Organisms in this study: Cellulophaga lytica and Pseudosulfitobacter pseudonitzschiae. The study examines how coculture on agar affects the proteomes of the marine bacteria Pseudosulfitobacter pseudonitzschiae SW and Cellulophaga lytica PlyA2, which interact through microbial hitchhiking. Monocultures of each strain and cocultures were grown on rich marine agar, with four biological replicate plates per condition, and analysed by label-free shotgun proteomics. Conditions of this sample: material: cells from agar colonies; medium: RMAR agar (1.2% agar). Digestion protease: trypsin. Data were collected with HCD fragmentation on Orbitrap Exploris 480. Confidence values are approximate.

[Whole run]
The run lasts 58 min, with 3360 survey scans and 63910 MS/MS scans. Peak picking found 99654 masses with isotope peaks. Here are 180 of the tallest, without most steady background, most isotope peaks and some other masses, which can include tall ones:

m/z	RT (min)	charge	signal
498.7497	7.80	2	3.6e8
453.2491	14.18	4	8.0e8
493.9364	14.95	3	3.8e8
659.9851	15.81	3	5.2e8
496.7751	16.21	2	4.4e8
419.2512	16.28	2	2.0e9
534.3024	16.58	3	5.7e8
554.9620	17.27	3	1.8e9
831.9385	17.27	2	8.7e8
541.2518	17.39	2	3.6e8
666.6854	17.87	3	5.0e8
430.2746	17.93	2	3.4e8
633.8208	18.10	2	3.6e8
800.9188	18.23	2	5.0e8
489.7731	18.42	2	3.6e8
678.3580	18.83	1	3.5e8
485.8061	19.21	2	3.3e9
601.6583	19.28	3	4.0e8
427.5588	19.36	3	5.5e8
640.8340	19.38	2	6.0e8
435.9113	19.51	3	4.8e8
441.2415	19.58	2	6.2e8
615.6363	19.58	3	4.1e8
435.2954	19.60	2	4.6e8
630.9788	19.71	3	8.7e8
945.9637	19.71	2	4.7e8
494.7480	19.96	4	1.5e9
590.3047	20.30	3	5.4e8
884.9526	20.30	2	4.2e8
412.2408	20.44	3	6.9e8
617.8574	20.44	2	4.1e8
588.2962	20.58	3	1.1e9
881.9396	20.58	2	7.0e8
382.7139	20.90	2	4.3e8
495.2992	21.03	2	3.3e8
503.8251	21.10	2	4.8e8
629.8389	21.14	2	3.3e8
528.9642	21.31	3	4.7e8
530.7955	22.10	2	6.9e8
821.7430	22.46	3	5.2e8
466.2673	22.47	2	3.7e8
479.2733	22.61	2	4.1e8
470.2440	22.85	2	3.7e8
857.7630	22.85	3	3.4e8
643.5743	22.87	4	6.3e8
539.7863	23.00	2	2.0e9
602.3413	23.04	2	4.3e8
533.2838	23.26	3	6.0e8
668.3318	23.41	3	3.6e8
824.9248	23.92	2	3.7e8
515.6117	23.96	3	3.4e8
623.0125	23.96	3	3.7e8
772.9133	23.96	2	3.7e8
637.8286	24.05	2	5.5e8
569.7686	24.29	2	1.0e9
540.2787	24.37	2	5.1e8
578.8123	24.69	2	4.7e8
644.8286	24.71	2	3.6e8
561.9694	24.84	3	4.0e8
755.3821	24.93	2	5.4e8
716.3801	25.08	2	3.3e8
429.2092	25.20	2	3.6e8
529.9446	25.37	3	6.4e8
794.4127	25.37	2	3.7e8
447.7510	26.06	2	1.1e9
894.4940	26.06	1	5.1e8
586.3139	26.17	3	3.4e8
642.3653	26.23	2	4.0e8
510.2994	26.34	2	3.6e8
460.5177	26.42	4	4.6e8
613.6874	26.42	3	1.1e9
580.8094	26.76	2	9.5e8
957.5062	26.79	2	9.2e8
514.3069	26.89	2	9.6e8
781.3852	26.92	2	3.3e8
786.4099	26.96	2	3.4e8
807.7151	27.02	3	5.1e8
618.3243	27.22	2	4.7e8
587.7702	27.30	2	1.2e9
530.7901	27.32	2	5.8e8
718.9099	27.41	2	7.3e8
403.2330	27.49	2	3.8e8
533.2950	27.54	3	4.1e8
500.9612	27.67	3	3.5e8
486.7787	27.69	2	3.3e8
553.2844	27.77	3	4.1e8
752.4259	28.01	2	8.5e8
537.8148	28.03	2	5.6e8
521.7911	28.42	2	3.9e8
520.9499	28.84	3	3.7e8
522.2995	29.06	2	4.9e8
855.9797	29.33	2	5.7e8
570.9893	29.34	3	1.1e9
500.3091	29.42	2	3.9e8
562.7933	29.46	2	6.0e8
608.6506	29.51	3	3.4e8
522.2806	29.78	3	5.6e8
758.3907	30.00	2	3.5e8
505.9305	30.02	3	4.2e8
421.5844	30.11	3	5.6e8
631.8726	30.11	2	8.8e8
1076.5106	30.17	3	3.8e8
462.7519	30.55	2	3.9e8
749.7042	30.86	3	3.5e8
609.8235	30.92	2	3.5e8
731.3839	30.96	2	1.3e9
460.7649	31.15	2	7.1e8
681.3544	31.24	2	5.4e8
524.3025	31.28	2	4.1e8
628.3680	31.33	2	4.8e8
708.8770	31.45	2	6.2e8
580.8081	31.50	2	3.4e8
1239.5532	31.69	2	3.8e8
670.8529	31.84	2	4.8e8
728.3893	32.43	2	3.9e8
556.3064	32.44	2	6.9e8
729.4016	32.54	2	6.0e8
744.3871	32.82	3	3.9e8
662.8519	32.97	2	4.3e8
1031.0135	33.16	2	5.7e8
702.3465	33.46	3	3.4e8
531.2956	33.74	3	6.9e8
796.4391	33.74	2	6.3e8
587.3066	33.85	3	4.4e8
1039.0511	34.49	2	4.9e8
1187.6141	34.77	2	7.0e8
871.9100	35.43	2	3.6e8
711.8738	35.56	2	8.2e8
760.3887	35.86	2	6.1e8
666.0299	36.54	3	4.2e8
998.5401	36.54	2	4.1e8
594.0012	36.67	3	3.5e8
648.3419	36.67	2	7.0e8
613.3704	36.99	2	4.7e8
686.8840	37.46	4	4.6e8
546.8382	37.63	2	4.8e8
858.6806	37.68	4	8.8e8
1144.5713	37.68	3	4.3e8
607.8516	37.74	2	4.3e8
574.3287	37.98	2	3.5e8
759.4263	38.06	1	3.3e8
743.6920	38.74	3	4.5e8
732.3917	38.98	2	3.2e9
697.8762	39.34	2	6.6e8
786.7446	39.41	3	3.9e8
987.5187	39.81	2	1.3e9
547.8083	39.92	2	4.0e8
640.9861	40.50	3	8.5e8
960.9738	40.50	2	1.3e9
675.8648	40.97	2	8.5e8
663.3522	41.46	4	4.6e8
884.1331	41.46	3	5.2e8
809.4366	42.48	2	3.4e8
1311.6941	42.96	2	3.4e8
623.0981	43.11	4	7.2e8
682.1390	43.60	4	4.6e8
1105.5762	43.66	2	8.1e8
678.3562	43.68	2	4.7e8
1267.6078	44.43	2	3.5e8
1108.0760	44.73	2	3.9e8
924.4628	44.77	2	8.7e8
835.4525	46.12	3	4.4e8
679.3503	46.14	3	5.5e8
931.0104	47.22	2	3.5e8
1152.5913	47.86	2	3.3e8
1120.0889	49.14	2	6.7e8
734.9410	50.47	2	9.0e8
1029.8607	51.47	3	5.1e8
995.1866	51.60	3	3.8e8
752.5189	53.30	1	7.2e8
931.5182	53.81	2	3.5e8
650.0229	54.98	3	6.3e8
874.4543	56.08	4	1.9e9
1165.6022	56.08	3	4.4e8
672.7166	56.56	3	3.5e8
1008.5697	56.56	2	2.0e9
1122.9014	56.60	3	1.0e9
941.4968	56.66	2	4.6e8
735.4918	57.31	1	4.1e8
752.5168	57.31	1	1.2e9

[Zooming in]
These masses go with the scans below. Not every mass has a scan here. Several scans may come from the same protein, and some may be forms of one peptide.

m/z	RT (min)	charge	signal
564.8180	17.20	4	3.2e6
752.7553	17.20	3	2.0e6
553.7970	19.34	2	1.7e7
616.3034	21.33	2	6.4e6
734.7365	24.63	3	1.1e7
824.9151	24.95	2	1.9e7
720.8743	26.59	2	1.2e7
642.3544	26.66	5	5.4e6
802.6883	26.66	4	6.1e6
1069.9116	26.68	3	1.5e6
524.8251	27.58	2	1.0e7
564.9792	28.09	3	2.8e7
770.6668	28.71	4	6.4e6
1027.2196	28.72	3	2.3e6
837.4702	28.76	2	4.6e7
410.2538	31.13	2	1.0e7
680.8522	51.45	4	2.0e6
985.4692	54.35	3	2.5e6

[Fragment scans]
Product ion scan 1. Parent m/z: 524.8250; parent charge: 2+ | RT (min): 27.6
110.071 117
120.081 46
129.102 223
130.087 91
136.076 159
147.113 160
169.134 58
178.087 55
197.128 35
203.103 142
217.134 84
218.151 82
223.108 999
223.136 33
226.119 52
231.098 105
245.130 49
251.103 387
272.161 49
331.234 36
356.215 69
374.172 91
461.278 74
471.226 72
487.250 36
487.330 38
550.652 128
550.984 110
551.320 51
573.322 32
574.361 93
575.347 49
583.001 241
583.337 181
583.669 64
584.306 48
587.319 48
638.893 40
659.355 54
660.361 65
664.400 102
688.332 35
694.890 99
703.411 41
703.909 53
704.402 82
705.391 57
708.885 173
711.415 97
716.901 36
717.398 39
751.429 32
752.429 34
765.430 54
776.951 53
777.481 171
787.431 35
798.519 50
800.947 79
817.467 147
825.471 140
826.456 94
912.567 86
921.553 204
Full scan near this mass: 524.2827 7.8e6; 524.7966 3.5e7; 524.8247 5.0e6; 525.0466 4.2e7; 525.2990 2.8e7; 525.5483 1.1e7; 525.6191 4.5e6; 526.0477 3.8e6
Explained peaks:
120.081,imm F
129.102,y1-H2O
130.087,y1-NH3
147.113,y1
272.161,b3
551.320,y4
664.400,y5
777.481,y6
Top candidate: TGILLEFKK
Conf.: 0.90

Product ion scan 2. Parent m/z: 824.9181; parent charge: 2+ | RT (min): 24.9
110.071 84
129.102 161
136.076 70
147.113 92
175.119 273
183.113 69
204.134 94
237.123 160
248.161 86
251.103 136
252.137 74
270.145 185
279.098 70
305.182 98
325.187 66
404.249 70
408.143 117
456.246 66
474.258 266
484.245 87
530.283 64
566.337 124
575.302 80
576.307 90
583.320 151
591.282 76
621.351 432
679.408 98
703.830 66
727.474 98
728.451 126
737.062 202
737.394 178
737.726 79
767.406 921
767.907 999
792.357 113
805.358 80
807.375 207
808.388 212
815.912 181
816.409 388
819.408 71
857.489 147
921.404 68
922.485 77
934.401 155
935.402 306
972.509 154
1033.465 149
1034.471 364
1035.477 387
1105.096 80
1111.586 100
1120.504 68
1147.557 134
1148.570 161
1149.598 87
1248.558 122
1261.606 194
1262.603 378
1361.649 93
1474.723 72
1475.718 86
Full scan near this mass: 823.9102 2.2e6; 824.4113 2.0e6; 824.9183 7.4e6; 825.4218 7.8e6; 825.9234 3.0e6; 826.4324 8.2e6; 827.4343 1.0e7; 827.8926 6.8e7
Explained peaks:
136.076,imm Y
175.119,y1
251.103,a2
279.098,b2
408.143,b3
621.351,y10++
728.451,y6
767.406,y12++
767.907,y12++ isotope
792.357,b6
815.912,p-H2O++
816.409,p-NH3++
857.489,y7
921.404,b7
972.509,y8
1111.586,y9-NH3
1120.504,b9
1248.558,b10
1361.649,b11
1474.723,b12
1475.718,b12 isotope
Top candidate: DYELRDEQAQIIR
Conf.: 0.99

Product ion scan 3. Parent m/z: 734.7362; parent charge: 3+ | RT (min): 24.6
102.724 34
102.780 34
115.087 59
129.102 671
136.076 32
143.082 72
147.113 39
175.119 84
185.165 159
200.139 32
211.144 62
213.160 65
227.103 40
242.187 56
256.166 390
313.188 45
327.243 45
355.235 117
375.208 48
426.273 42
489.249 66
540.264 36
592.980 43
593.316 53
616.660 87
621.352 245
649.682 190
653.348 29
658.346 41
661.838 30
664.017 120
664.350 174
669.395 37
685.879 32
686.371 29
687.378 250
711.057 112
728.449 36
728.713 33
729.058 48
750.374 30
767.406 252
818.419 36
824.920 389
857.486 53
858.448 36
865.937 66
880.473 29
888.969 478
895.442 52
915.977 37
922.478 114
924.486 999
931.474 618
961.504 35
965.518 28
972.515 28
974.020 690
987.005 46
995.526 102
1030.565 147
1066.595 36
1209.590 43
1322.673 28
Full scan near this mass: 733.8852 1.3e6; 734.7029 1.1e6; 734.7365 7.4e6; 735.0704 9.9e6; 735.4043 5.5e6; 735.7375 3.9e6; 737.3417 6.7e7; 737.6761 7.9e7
Relative to scan 2, this peptide measures about 553.37 Da heavier. Shared peaks include that scan's y1, y6, y7, y8, y10++ and y12++. Moved by the same mass: that scan's b3 to 961.504 (b9 here).
Explained peaks:
115.087,a2
136.076,imm Y
143.082,b2
175.119,y1
185.165,int(IV-CO)
200.139,int(AK)
213.160,int(IV)
256.166,b3
313.188,int(AQI)
355.235,b4
426.273,b5
621.352,y10++
649.682,y16+++
664.350,b12-H2O++
669.395,b7
685.879,y11++
687.378,y17+++
711.057,y18+++
728.449,y6
729.058,p-NH3+++
767.406,y12++
824.920,y13++
857.486,y7
888.969,y14++
915.977,y15-NH3++
924.486,y15++
961.504,b9
965.518,y16-NH3++
972.515,y8
974.020,y16++
1030.565,y17++
Top candidate: AAIVAKDYELRDEQAQIIR
Conf.: 0.99

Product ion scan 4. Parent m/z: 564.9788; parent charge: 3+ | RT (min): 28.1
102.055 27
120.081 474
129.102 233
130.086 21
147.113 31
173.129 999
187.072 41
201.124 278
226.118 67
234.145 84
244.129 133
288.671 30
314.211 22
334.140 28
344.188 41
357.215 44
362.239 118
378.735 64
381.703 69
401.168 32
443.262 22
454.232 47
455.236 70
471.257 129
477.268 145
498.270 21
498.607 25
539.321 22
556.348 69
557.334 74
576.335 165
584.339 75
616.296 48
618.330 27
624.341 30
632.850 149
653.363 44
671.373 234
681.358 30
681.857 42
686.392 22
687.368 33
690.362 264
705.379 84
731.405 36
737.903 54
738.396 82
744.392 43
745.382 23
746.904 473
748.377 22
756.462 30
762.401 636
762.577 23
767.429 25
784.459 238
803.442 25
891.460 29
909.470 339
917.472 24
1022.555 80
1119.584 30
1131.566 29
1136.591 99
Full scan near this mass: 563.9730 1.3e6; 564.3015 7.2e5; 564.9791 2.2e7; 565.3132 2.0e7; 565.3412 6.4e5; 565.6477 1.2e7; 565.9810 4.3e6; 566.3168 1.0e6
Explained peaks:
102.055,imm E
120.081,imm F
129.102,y1-H2O
130.086,y1-NH3
147.113,y1
173.129,a2
187.072,int(GE)
201.124,b2
234.145,y2
244.129,int(DK)
288.671,y5++
314.211,b3
334.140,int(FGE)
344.188,y6-H2O++
357.215,int(IDK)
362.239,y3
381.703,y7++
401.168,int(GEVD)
455.236,y8++
471.257,int(IDKN)
477.268,y4
498.270,y13+++
498.607,y13+++ isotope
539.321,b5-H2O
557.334,b5
576.335,y5
624.341,y11-NH3++
632.850,y11++
653.363,b6-H2O
671.373,b6
681.358,y12-H2O++
681.857,y12-NH3++
687.368,y6-H2O
690.362,y12++
705.379,y6
737.903,y13-H2O++
738.396,y13-NH3++
744.392,y7-H2O
745.382,y7-NH3
746.904,y13++
756.462,a7
762.401,y7
767.429,b7-NH3
784.459,b7
803.442,y14++
891.460,y8-H2O
909.470,y8
1022.555,y9
1136.591,y10
Top candidate: SLIDKNIFGEVDKSK
Conf.: 0.99

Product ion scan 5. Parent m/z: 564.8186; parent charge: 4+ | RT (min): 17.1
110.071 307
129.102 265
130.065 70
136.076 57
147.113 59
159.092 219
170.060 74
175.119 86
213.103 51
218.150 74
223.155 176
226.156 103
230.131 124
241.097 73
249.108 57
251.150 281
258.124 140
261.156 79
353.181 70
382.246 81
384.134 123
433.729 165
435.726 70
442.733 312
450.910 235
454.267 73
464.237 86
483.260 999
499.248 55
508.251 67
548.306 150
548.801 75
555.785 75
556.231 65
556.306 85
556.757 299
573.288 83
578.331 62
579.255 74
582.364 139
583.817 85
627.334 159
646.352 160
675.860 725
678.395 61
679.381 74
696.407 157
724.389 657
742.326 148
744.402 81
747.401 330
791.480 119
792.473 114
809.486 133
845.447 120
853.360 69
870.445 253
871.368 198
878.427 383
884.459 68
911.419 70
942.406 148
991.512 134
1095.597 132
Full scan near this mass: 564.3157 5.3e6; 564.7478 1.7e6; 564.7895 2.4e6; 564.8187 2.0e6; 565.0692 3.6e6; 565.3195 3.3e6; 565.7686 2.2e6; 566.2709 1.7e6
Explained peaks:
175.119,y1
226.156,int(KP)
353.181,int(PPSA)
435.726,y7++
450.910,y12+++
454.267,int(PVSGI)
483.260,y13+++
578.331,int(PPSAPK)
583.817,y10++
627.334,y11++
675.860,y12++
678.395,b7-H2O
679.381,b7-NH3
696.407,b7
724.389,y13++
791.480,b8-H2O
809.486,b8
870.445,y7
1095.597,y9
Top candidate: QVKPVSGIPPSAPKPNENQLR
Conf.: 0.90
Likely co-fragmented peptide: WAEYDSKTE, charge 2, m/z 564.75; its peaks: y2 249.108, b2 258.124, y4 464.237, y6 742.326, y7 871.368, y8 942.406

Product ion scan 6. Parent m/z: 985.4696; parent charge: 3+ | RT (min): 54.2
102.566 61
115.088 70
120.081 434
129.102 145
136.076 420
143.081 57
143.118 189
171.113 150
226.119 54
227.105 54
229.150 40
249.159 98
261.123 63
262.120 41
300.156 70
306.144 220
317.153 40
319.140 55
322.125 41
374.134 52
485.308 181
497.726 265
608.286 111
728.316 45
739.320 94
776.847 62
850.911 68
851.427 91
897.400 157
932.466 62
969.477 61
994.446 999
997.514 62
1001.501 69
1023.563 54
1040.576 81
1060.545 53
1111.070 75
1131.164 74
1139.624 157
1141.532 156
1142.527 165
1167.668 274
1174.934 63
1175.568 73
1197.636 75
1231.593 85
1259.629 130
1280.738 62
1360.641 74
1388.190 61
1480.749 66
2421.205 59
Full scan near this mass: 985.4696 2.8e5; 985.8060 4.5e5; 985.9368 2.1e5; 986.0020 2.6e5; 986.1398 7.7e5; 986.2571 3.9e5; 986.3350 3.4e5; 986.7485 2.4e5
Explained peaks:
120.081,imm F
143.118,a2
171.113,b2
300.156,b3
497.726,y9++
608.286,y5
739.320,y6
850.911,b15++
897.400,y8
994.446,y9
1040.576,b9
1139.624,b10
1141.532,y10
1142.527,y10 isotope
Top candidate: GLEFPHVFIVGMEEDLFPSAMSMNTR
Conf.: 0.90

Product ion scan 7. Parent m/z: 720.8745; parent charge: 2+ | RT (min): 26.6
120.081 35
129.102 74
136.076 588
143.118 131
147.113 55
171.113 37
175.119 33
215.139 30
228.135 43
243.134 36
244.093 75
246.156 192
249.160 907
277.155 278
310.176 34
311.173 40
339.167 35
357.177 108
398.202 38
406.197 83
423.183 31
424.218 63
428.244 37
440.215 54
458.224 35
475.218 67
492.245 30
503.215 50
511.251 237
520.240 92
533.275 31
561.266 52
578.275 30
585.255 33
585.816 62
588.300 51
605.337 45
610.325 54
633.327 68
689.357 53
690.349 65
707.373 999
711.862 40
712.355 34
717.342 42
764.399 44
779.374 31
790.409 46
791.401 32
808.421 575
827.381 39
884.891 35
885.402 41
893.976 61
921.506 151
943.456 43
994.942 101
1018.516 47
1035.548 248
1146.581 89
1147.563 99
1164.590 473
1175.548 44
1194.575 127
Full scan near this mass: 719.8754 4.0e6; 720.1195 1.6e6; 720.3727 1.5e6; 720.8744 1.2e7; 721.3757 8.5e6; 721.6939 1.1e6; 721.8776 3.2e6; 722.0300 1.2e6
Explained peaks:
129.102,y1-H2O
136.076,imm Y
147.113,y1
215.139,int(LT)
228.135,int(NL)
243.134,int(IE)
244.093,int(EN)
249.160,a2
277.155,b2
310.176,y2
339.167,int(IEN-H2O)
357.177,int(IEN)
398.202,int(PVSN)
406.197,b3
424.218,y3
458.224,int(ENLT)
492.245,a4
503.215,b4-NH3
511.251,y4
520.240,b4
561.266,int(PVSNY)
610.325,y5
633.327,b5
689.357,y6-H2O
690.349,y6-NH3
707.373,y6
711.862,p-H2O++
712.355,p-NH3++
717.342,b6-NH3
790.409,y7-H2O
791.401,y7-NH3
808.421,y7
921.506,y8
1018.516,y9-NH3
1035.548,y9
1146.581,y10-H2O
1147.563,y10-NH3
1164.590,y10
Top candidate: YIENLTPVSNYK
Conf.: 0.99

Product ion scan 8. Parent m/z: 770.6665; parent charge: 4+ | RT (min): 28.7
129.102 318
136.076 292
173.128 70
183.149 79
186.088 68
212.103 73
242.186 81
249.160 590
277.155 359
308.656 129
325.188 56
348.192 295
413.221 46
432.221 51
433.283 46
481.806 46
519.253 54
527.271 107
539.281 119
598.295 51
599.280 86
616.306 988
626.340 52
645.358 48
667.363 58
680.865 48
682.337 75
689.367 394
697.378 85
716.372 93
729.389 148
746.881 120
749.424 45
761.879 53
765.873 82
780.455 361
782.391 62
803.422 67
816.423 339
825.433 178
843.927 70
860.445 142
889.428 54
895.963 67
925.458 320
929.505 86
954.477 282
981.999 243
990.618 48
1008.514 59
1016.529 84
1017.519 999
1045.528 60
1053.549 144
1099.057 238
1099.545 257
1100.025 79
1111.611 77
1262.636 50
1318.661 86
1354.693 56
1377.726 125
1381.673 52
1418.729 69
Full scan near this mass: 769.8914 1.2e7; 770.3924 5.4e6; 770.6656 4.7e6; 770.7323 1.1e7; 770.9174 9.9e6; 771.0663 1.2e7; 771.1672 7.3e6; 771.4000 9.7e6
Explained peaks:
242.186,b2
325.188,int(PNL)
413.221,y3
527.271,y4
539.281,int(PELAQ)
626.340,y5
645.358,b12++
680.865,y13-NH3++
689.367,y13++
697.378,y6
729.389,b14-NH3++
746.881,y14++
780.455,b7
803.422,y15++
825.433,y8
860.445,y16++
895.963,y17++
954.477,y9
1045.528,y20++
1053.549,y10
1377.726,y13
Top candidate: LKPELAQPIANNANLDPNLVEGAAVNHTR
Conf.: 0.99

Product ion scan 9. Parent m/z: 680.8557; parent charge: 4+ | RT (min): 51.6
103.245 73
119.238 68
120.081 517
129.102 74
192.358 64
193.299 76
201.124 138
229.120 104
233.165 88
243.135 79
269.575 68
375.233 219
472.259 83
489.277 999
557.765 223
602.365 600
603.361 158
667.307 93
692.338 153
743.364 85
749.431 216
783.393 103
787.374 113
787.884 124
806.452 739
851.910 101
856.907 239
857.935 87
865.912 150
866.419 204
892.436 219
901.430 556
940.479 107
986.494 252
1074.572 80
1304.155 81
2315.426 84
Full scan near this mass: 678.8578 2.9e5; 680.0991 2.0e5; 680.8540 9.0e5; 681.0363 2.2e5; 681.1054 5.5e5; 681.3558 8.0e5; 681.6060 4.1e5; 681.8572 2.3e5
Explained peaks:
120.081,imm F
201.124,a2
229.120,b2
243.135,int(LE)
375.233,y3
472.259,y4-NH3
489.277,y4
602.365,y5
692.338,b13-H2O++
749.431,y6
783.393,b7-H2O
806.452,y7
856.907,b16-H2O++
865.912,b16++
866.419,b16++ isotope
892.436,b17-H2O++
901.430,b17++
986.494,b19++
Top candidate: EVLESDKASAFHSLSEALGFINSLR
Conf.: 0.90

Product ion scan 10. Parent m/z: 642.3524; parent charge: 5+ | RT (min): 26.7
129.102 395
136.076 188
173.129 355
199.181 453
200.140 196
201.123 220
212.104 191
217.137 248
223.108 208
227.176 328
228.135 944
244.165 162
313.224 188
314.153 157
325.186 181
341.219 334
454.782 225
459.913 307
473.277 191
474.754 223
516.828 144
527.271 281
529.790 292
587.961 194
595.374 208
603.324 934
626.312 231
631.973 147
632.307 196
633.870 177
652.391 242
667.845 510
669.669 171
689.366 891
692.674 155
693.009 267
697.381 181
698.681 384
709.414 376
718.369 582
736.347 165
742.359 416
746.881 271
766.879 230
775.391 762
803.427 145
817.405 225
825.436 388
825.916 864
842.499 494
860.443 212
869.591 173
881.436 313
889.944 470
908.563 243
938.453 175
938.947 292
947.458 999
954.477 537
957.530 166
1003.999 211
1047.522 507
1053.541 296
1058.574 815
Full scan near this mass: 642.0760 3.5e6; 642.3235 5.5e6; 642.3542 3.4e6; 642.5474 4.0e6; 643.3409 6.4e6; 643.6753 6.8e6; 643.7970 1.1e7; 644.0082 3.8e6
Compared with scan 8, the neutral mass is about 128.09 Da heavier. Shared peaks include scan 8's y6, y8, y9, y10, y13++, y14++, y15++ and y16++. Moved by the same mass, divided by the ion's charge: that scan's b7 to 908.563 (b8 here), b12++ to 709.414 (b13++ here).
Explained peaks:
325.186,int(PNL)
454.782,b8++
459.913,y13+++
473.277,b13+++
527.271,y4
595.374,b11++
652.391,b12++
689.366,y13++
697.381,y6
709.414,b13++
746.881,y14++
803.427,y15++
825.436,y8
860.443,y16++
908.563,b8
954.477,y9
1053.541,y10
Top candidate: KLKPELAQPIANNANLDPNLVEGAAVNHTR
Conf.: 0.90

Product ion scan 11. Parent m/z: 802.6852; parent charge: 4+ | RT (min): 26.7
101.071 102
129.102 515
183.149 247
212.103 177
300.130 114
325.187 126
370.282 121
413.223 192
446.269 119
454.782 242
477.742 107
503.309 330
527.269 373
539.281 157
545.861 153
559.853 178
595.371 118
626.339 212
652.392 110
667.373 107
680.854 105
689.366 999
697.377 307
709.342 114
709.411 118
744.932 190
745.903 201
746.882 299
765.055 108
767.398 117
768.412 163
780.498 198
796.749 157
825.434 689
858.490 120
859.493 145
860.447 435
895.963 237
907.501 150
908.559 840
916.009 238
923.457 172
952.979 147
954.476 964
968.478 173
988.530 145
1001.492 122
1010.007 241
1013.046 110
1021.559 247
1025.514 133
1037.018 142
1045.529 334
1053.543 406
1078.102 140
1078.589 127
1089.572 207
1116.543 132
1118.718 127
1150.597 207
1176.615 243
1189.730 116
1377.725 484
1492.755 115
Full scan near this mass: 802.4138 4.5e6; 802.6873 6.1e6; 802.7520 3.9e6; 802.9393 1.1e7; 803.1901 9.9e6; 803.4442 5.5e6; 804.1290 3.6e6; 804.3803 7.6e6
Same neutral mass as scan 10, at another charge and at about the same time. Recurring here: that scan's y4, y6, y8, y9, y10, y13++, y14++ and y16++.
Explained peaks:
101.071,imm Q
212.103,int(PN)
300.130,int(ANN)
325.187,int(PNL)
370.282,b3
413.223,y3
446.269,b8-NH3++
454.782,b8++
477.742,y9++
503.309,b9++
527.269,y4
539.281,int(PELAQ)
559.853,b10++
595.371,b11++
626.339,y5
652.392,b12++
680.854,y13-NH3++
689.366,y13++
697.377,y6
709.411,b13++
744.932,b14++
746.882,y14++
767.398,y22+++
768.412,y7
780.498,b7
825.434,y8
858.490,b16++
860.447,y16++
895.963,y17++
907.501,b17-NH3++
908.559,b8
916.009,b17++
952.979,y18++
954.476,y9
1001.492,y19-NH3++
1010.007,y19++
1013.046,b19-NH3++
1021.559,b19++
1037.018,y20-NH3++
1045.529,y20++
1053.543,y10
1078.102,b20++
1150.597,y22++
1189.730,b11
1377.725,y13
1492.755,y14
Top candidate: KLKPELAQPIANNANLDPNLVEGAAVNHTR
Conf.: 0.99

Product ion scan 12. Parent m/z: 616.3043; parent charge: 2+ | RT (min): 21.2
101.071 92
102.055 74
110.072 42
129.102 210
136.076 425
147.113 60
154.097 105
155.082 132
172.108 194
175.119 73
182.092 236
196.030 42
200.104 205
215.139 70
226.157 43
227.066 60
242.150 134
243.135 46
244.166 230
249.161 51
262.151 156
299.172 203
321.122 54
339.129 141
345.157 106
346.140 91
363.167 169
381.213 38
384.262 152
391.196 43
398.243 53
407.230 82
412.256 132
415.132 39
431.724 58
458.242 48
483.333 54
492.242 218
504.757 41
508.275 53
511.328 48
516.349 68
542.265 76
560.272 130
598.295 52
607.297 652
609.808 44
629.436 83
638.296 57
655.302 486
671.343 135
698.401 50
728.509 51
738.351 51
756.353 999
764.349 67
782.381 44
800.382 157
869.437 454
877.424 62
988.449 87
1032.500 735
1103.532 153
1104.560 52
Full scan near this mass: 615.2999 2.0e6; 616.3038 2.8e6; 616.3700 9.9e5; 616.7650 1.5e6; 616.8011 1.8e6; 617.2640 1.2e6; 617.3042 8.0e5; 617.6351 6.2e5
Explained peaks:
101.071,a1
102.055,imm E
136.076,imm Y
172.108,a2
175.119,y1
182.092,b2-H2O
200.104,b2
215.139,int(LT)
262.151,y2
345.157,b3-H2O
346.140,b3-NH3
363.167,b3
391.196,y3
458.242,b4-H2O
492.242,y4
560.272,b5-NH3
607.297,p-H2O++
655.302,y5
756.353,y6
869.437,y7
1032.500,y8
1103.532,y9
Top candidate: QAYLTYTESR
Conf.: 0.99

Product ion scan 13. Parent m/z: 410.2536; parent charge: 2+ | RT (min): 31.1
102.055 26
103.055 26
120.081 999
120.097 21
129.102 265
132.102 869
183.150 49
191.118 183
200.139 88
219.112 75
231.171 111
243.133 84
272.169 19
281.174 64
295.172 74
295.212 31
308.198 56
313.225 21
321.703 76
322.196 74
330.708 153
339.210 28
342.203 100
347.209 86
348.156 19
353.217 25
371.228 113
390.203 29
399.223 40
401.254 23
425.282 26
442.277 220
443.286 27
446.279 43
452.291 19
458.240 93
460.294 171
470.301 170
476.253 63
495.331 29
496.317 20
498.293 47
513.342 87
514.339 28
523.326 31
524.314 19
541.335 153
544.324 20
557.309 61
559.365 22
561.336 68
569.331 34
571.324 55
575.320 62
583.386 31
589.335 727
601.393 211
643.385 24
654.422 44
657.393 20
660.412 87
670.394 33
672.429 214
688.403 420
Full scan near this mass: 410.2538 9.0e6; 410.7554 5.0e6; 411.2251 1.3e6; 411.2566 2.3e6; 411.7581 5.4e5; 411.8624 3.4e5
Explained peaks:
102.055,imm E
120.081,imm F
132.102,y1
191.118,a2
200.139,int(AK)
219.112,b2
231.171,y2
243.133,int(LE)
295.172,b5++
313.225,int(AKL)
342.203,y3-H2O
347.209,b3
353.217,int(KLE-H2O)
371.228,int(KLE)
442.277,b4-H2O
460.294,b4
470.301,int(KLEV)
561.336,a5
571.324,b5-H2O
583.386,y5-H2O
589.335,b5
601.393,y5
654.422,y6-H2O
660.412,a6
670.394,b6-H2O
672.429,y6
688.403,b6
Top candidate: FAKLEVL
Conf.: 0.99

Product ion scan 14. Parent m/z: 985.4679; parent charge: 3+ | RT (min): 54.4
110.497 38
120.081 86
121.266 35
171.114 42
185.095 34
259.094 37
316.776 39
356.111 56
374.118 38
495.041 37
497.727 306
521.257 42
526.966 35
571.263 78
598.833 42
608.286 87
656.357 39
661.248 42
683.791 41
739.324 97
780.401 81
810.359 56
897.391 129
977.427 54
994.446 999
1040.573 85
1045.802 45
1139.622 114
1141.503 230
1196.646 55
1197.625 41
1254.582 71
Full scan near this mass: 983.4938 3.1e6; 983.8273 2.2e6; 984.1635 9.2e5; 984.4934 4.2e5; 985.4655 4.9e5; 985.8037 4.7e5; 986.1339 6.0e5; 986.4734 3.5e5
Same precursor as scan 6 and at about the same time. The peaks in common include scan 6's b2, b9, b10, y5, y6, y8, y9 and y9++.
Explained peaks:
120.081,imm F
171.114,b2
259.094,int(EE)
356.111,int(EED-H2O)
374.118,int(EED)
497.727,y9++
521.257,y4
571.263,y10++
598.833,b11++
608.286,y5
739.324,y6
780.401,b7
810.359,y7
897.391,y8
977.427,y9-NH3
994.446,y9
1040.573,b9
1139.622,b10
1141.503,y10
1196.646,b11
1254.582,y11
Top candidate: GLEFPHVFIVGMEEDLFPSAMSMNTR
Conf.: 0.99

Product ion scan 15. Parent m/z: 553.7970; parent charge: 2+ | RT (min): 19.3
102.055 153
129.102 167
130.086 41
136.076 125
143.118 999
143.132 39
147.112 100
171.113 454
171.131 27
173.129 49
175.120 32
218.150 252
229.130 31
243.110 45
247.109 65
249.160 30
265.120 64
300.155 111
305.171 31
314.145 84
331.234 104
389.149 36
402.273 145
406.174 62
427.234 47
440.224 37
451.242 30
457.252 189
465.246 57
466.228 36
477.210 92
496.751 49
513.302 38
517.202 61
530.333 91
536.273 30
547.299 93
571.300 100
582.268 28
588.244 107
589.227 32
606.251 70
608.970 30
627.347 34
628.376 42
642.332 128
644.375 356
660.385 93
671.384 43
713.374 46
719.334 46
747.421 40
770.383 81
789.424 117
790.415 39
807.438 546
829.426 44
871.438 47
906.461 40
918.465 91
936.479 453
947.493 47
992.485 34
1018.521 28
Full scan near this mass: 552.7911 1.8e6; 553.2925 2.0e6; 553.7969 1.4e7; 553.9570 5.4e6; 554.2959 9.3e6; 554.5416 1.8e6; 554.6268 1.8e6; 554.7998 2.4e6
Explained peaks:
102.055,imm E
129.102,y1-H2O
130.086,y1-NH3
136.076,imm Y
143.118,a2
147.112,y1
171.113,b2
218.150,y2
243.110,int(NQ)
300.155,b3
314.145,int(NQA)
331.234,y3
402.273,y4
406.174,int(YNQ)
427.234,int(NQAI)
477.210,int(YNQA)
513.302,y5-NH3
530.333,y5
627.347,y6-NH3
644.375,y6
790.415,y7-NH3
807.438,y7
871.438,b8-H2O
918.465,y8-H2O
936.479,y8
Top candidate: GLEYNQAIAK
Conf.: 0.99
Likely co-fragmented peptide: NRYLLETGAANPNAR, charge 3, m/z 553.96; its peaks: y1 175.120, y4 457.252, b4 547.299, y6 642.332, b5 660.385, y7 713.374, b6 789.424, b8 947.493

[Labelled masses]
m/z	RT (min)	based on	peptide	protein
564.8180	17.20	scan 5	QVKPVSGIPPSAPKPNENQLR	DNA 3'-5' helicase (F0RB11)
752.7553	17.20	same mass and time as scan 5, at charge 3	QVKPVSGIPPSAPKPNENQLR	DNA 3'-5' helicase (F0RB11)
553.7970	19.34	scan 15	GLEYNQAIAK	DUF4856 domain-containing protein (F0RFZ5)
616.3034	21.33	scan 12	QAYLTYTESR	DNA 3'-5' helicase (F0RB11)
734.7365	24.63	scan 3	AAIVAKDYELRDEQAQIIR	DUF4856 domain-containing protein (F0RFZ5)
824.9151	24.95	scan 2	DYELRDEQAQIIR	DUF4856 domain-containing protein (F0RFZ5)
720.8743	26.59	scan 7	YIENLTPVSNYK	DNA 3'-5' helicase (F0RB11)
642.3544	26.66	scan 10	KLKPELAQPIANNANLDPNLVEGAAVNHTR	DNA 3'-5' helicase (F0RB11)
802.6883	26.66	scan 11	KLKPELAQPIANNANLDPNLVEGAAVNHTR	DNA 3'-5' helicase (F0RB11)
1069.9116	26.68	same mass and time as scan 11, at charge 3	KLKPELAQPIANNANLDPNLVEGAAVNHTR	DNA 3'-5' helicase (F0RB11)
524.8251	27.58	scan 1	TGILLEFKK	DNA 3'-5' helicase (F0RB11)
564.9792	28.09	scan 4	SLIDKNIFGEVDKSK	DNA 3'-5' helicase (F0RB11)
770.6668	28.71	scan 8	LKPELAQPIANNANLDPNLVEGAAVNHTR	DNA 3'-5' helicase (F0RB11)
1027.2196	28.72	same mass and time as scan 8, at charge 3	LKPELAQPIANNANLDPNLVEGAAVNHTR	DNA 3'-5' helicase (F0RB11)
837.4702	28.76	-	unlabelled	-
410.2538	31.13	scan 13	FAKLEVL	DNA 3'-5' helicase (F0RB11)
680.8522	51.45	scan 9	EVLESDKASAFHSLSEALGFINSLR	DUF4856 domain-containing protein (F0RFZ5)
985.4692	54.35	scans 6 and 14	GLEFPHVFIVGMEEDLFPSAMSMNTR	DNA 3'-5' helicase (F0RB11)

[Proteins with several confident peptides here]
- Scans 1, 4, 5, 6, 7, 8, 10, 11, 12, 13 and 14: 9 peptides of DNA 3'-5' helicase (Celly_2771, F0RB11). These scans cover residues 495-503, 573-598, 618-627, 649-660, 663-677, 680-700, 704-733 and 767-773 of its 773 residues.
- Scans 2, 3, 9 and 15: 4 peptides of DUF4856 domain-containing protein (Celly_0120, F0RFZ5). These scans cover residues 171-180, 282-300 and 320-344 of its 402 residues.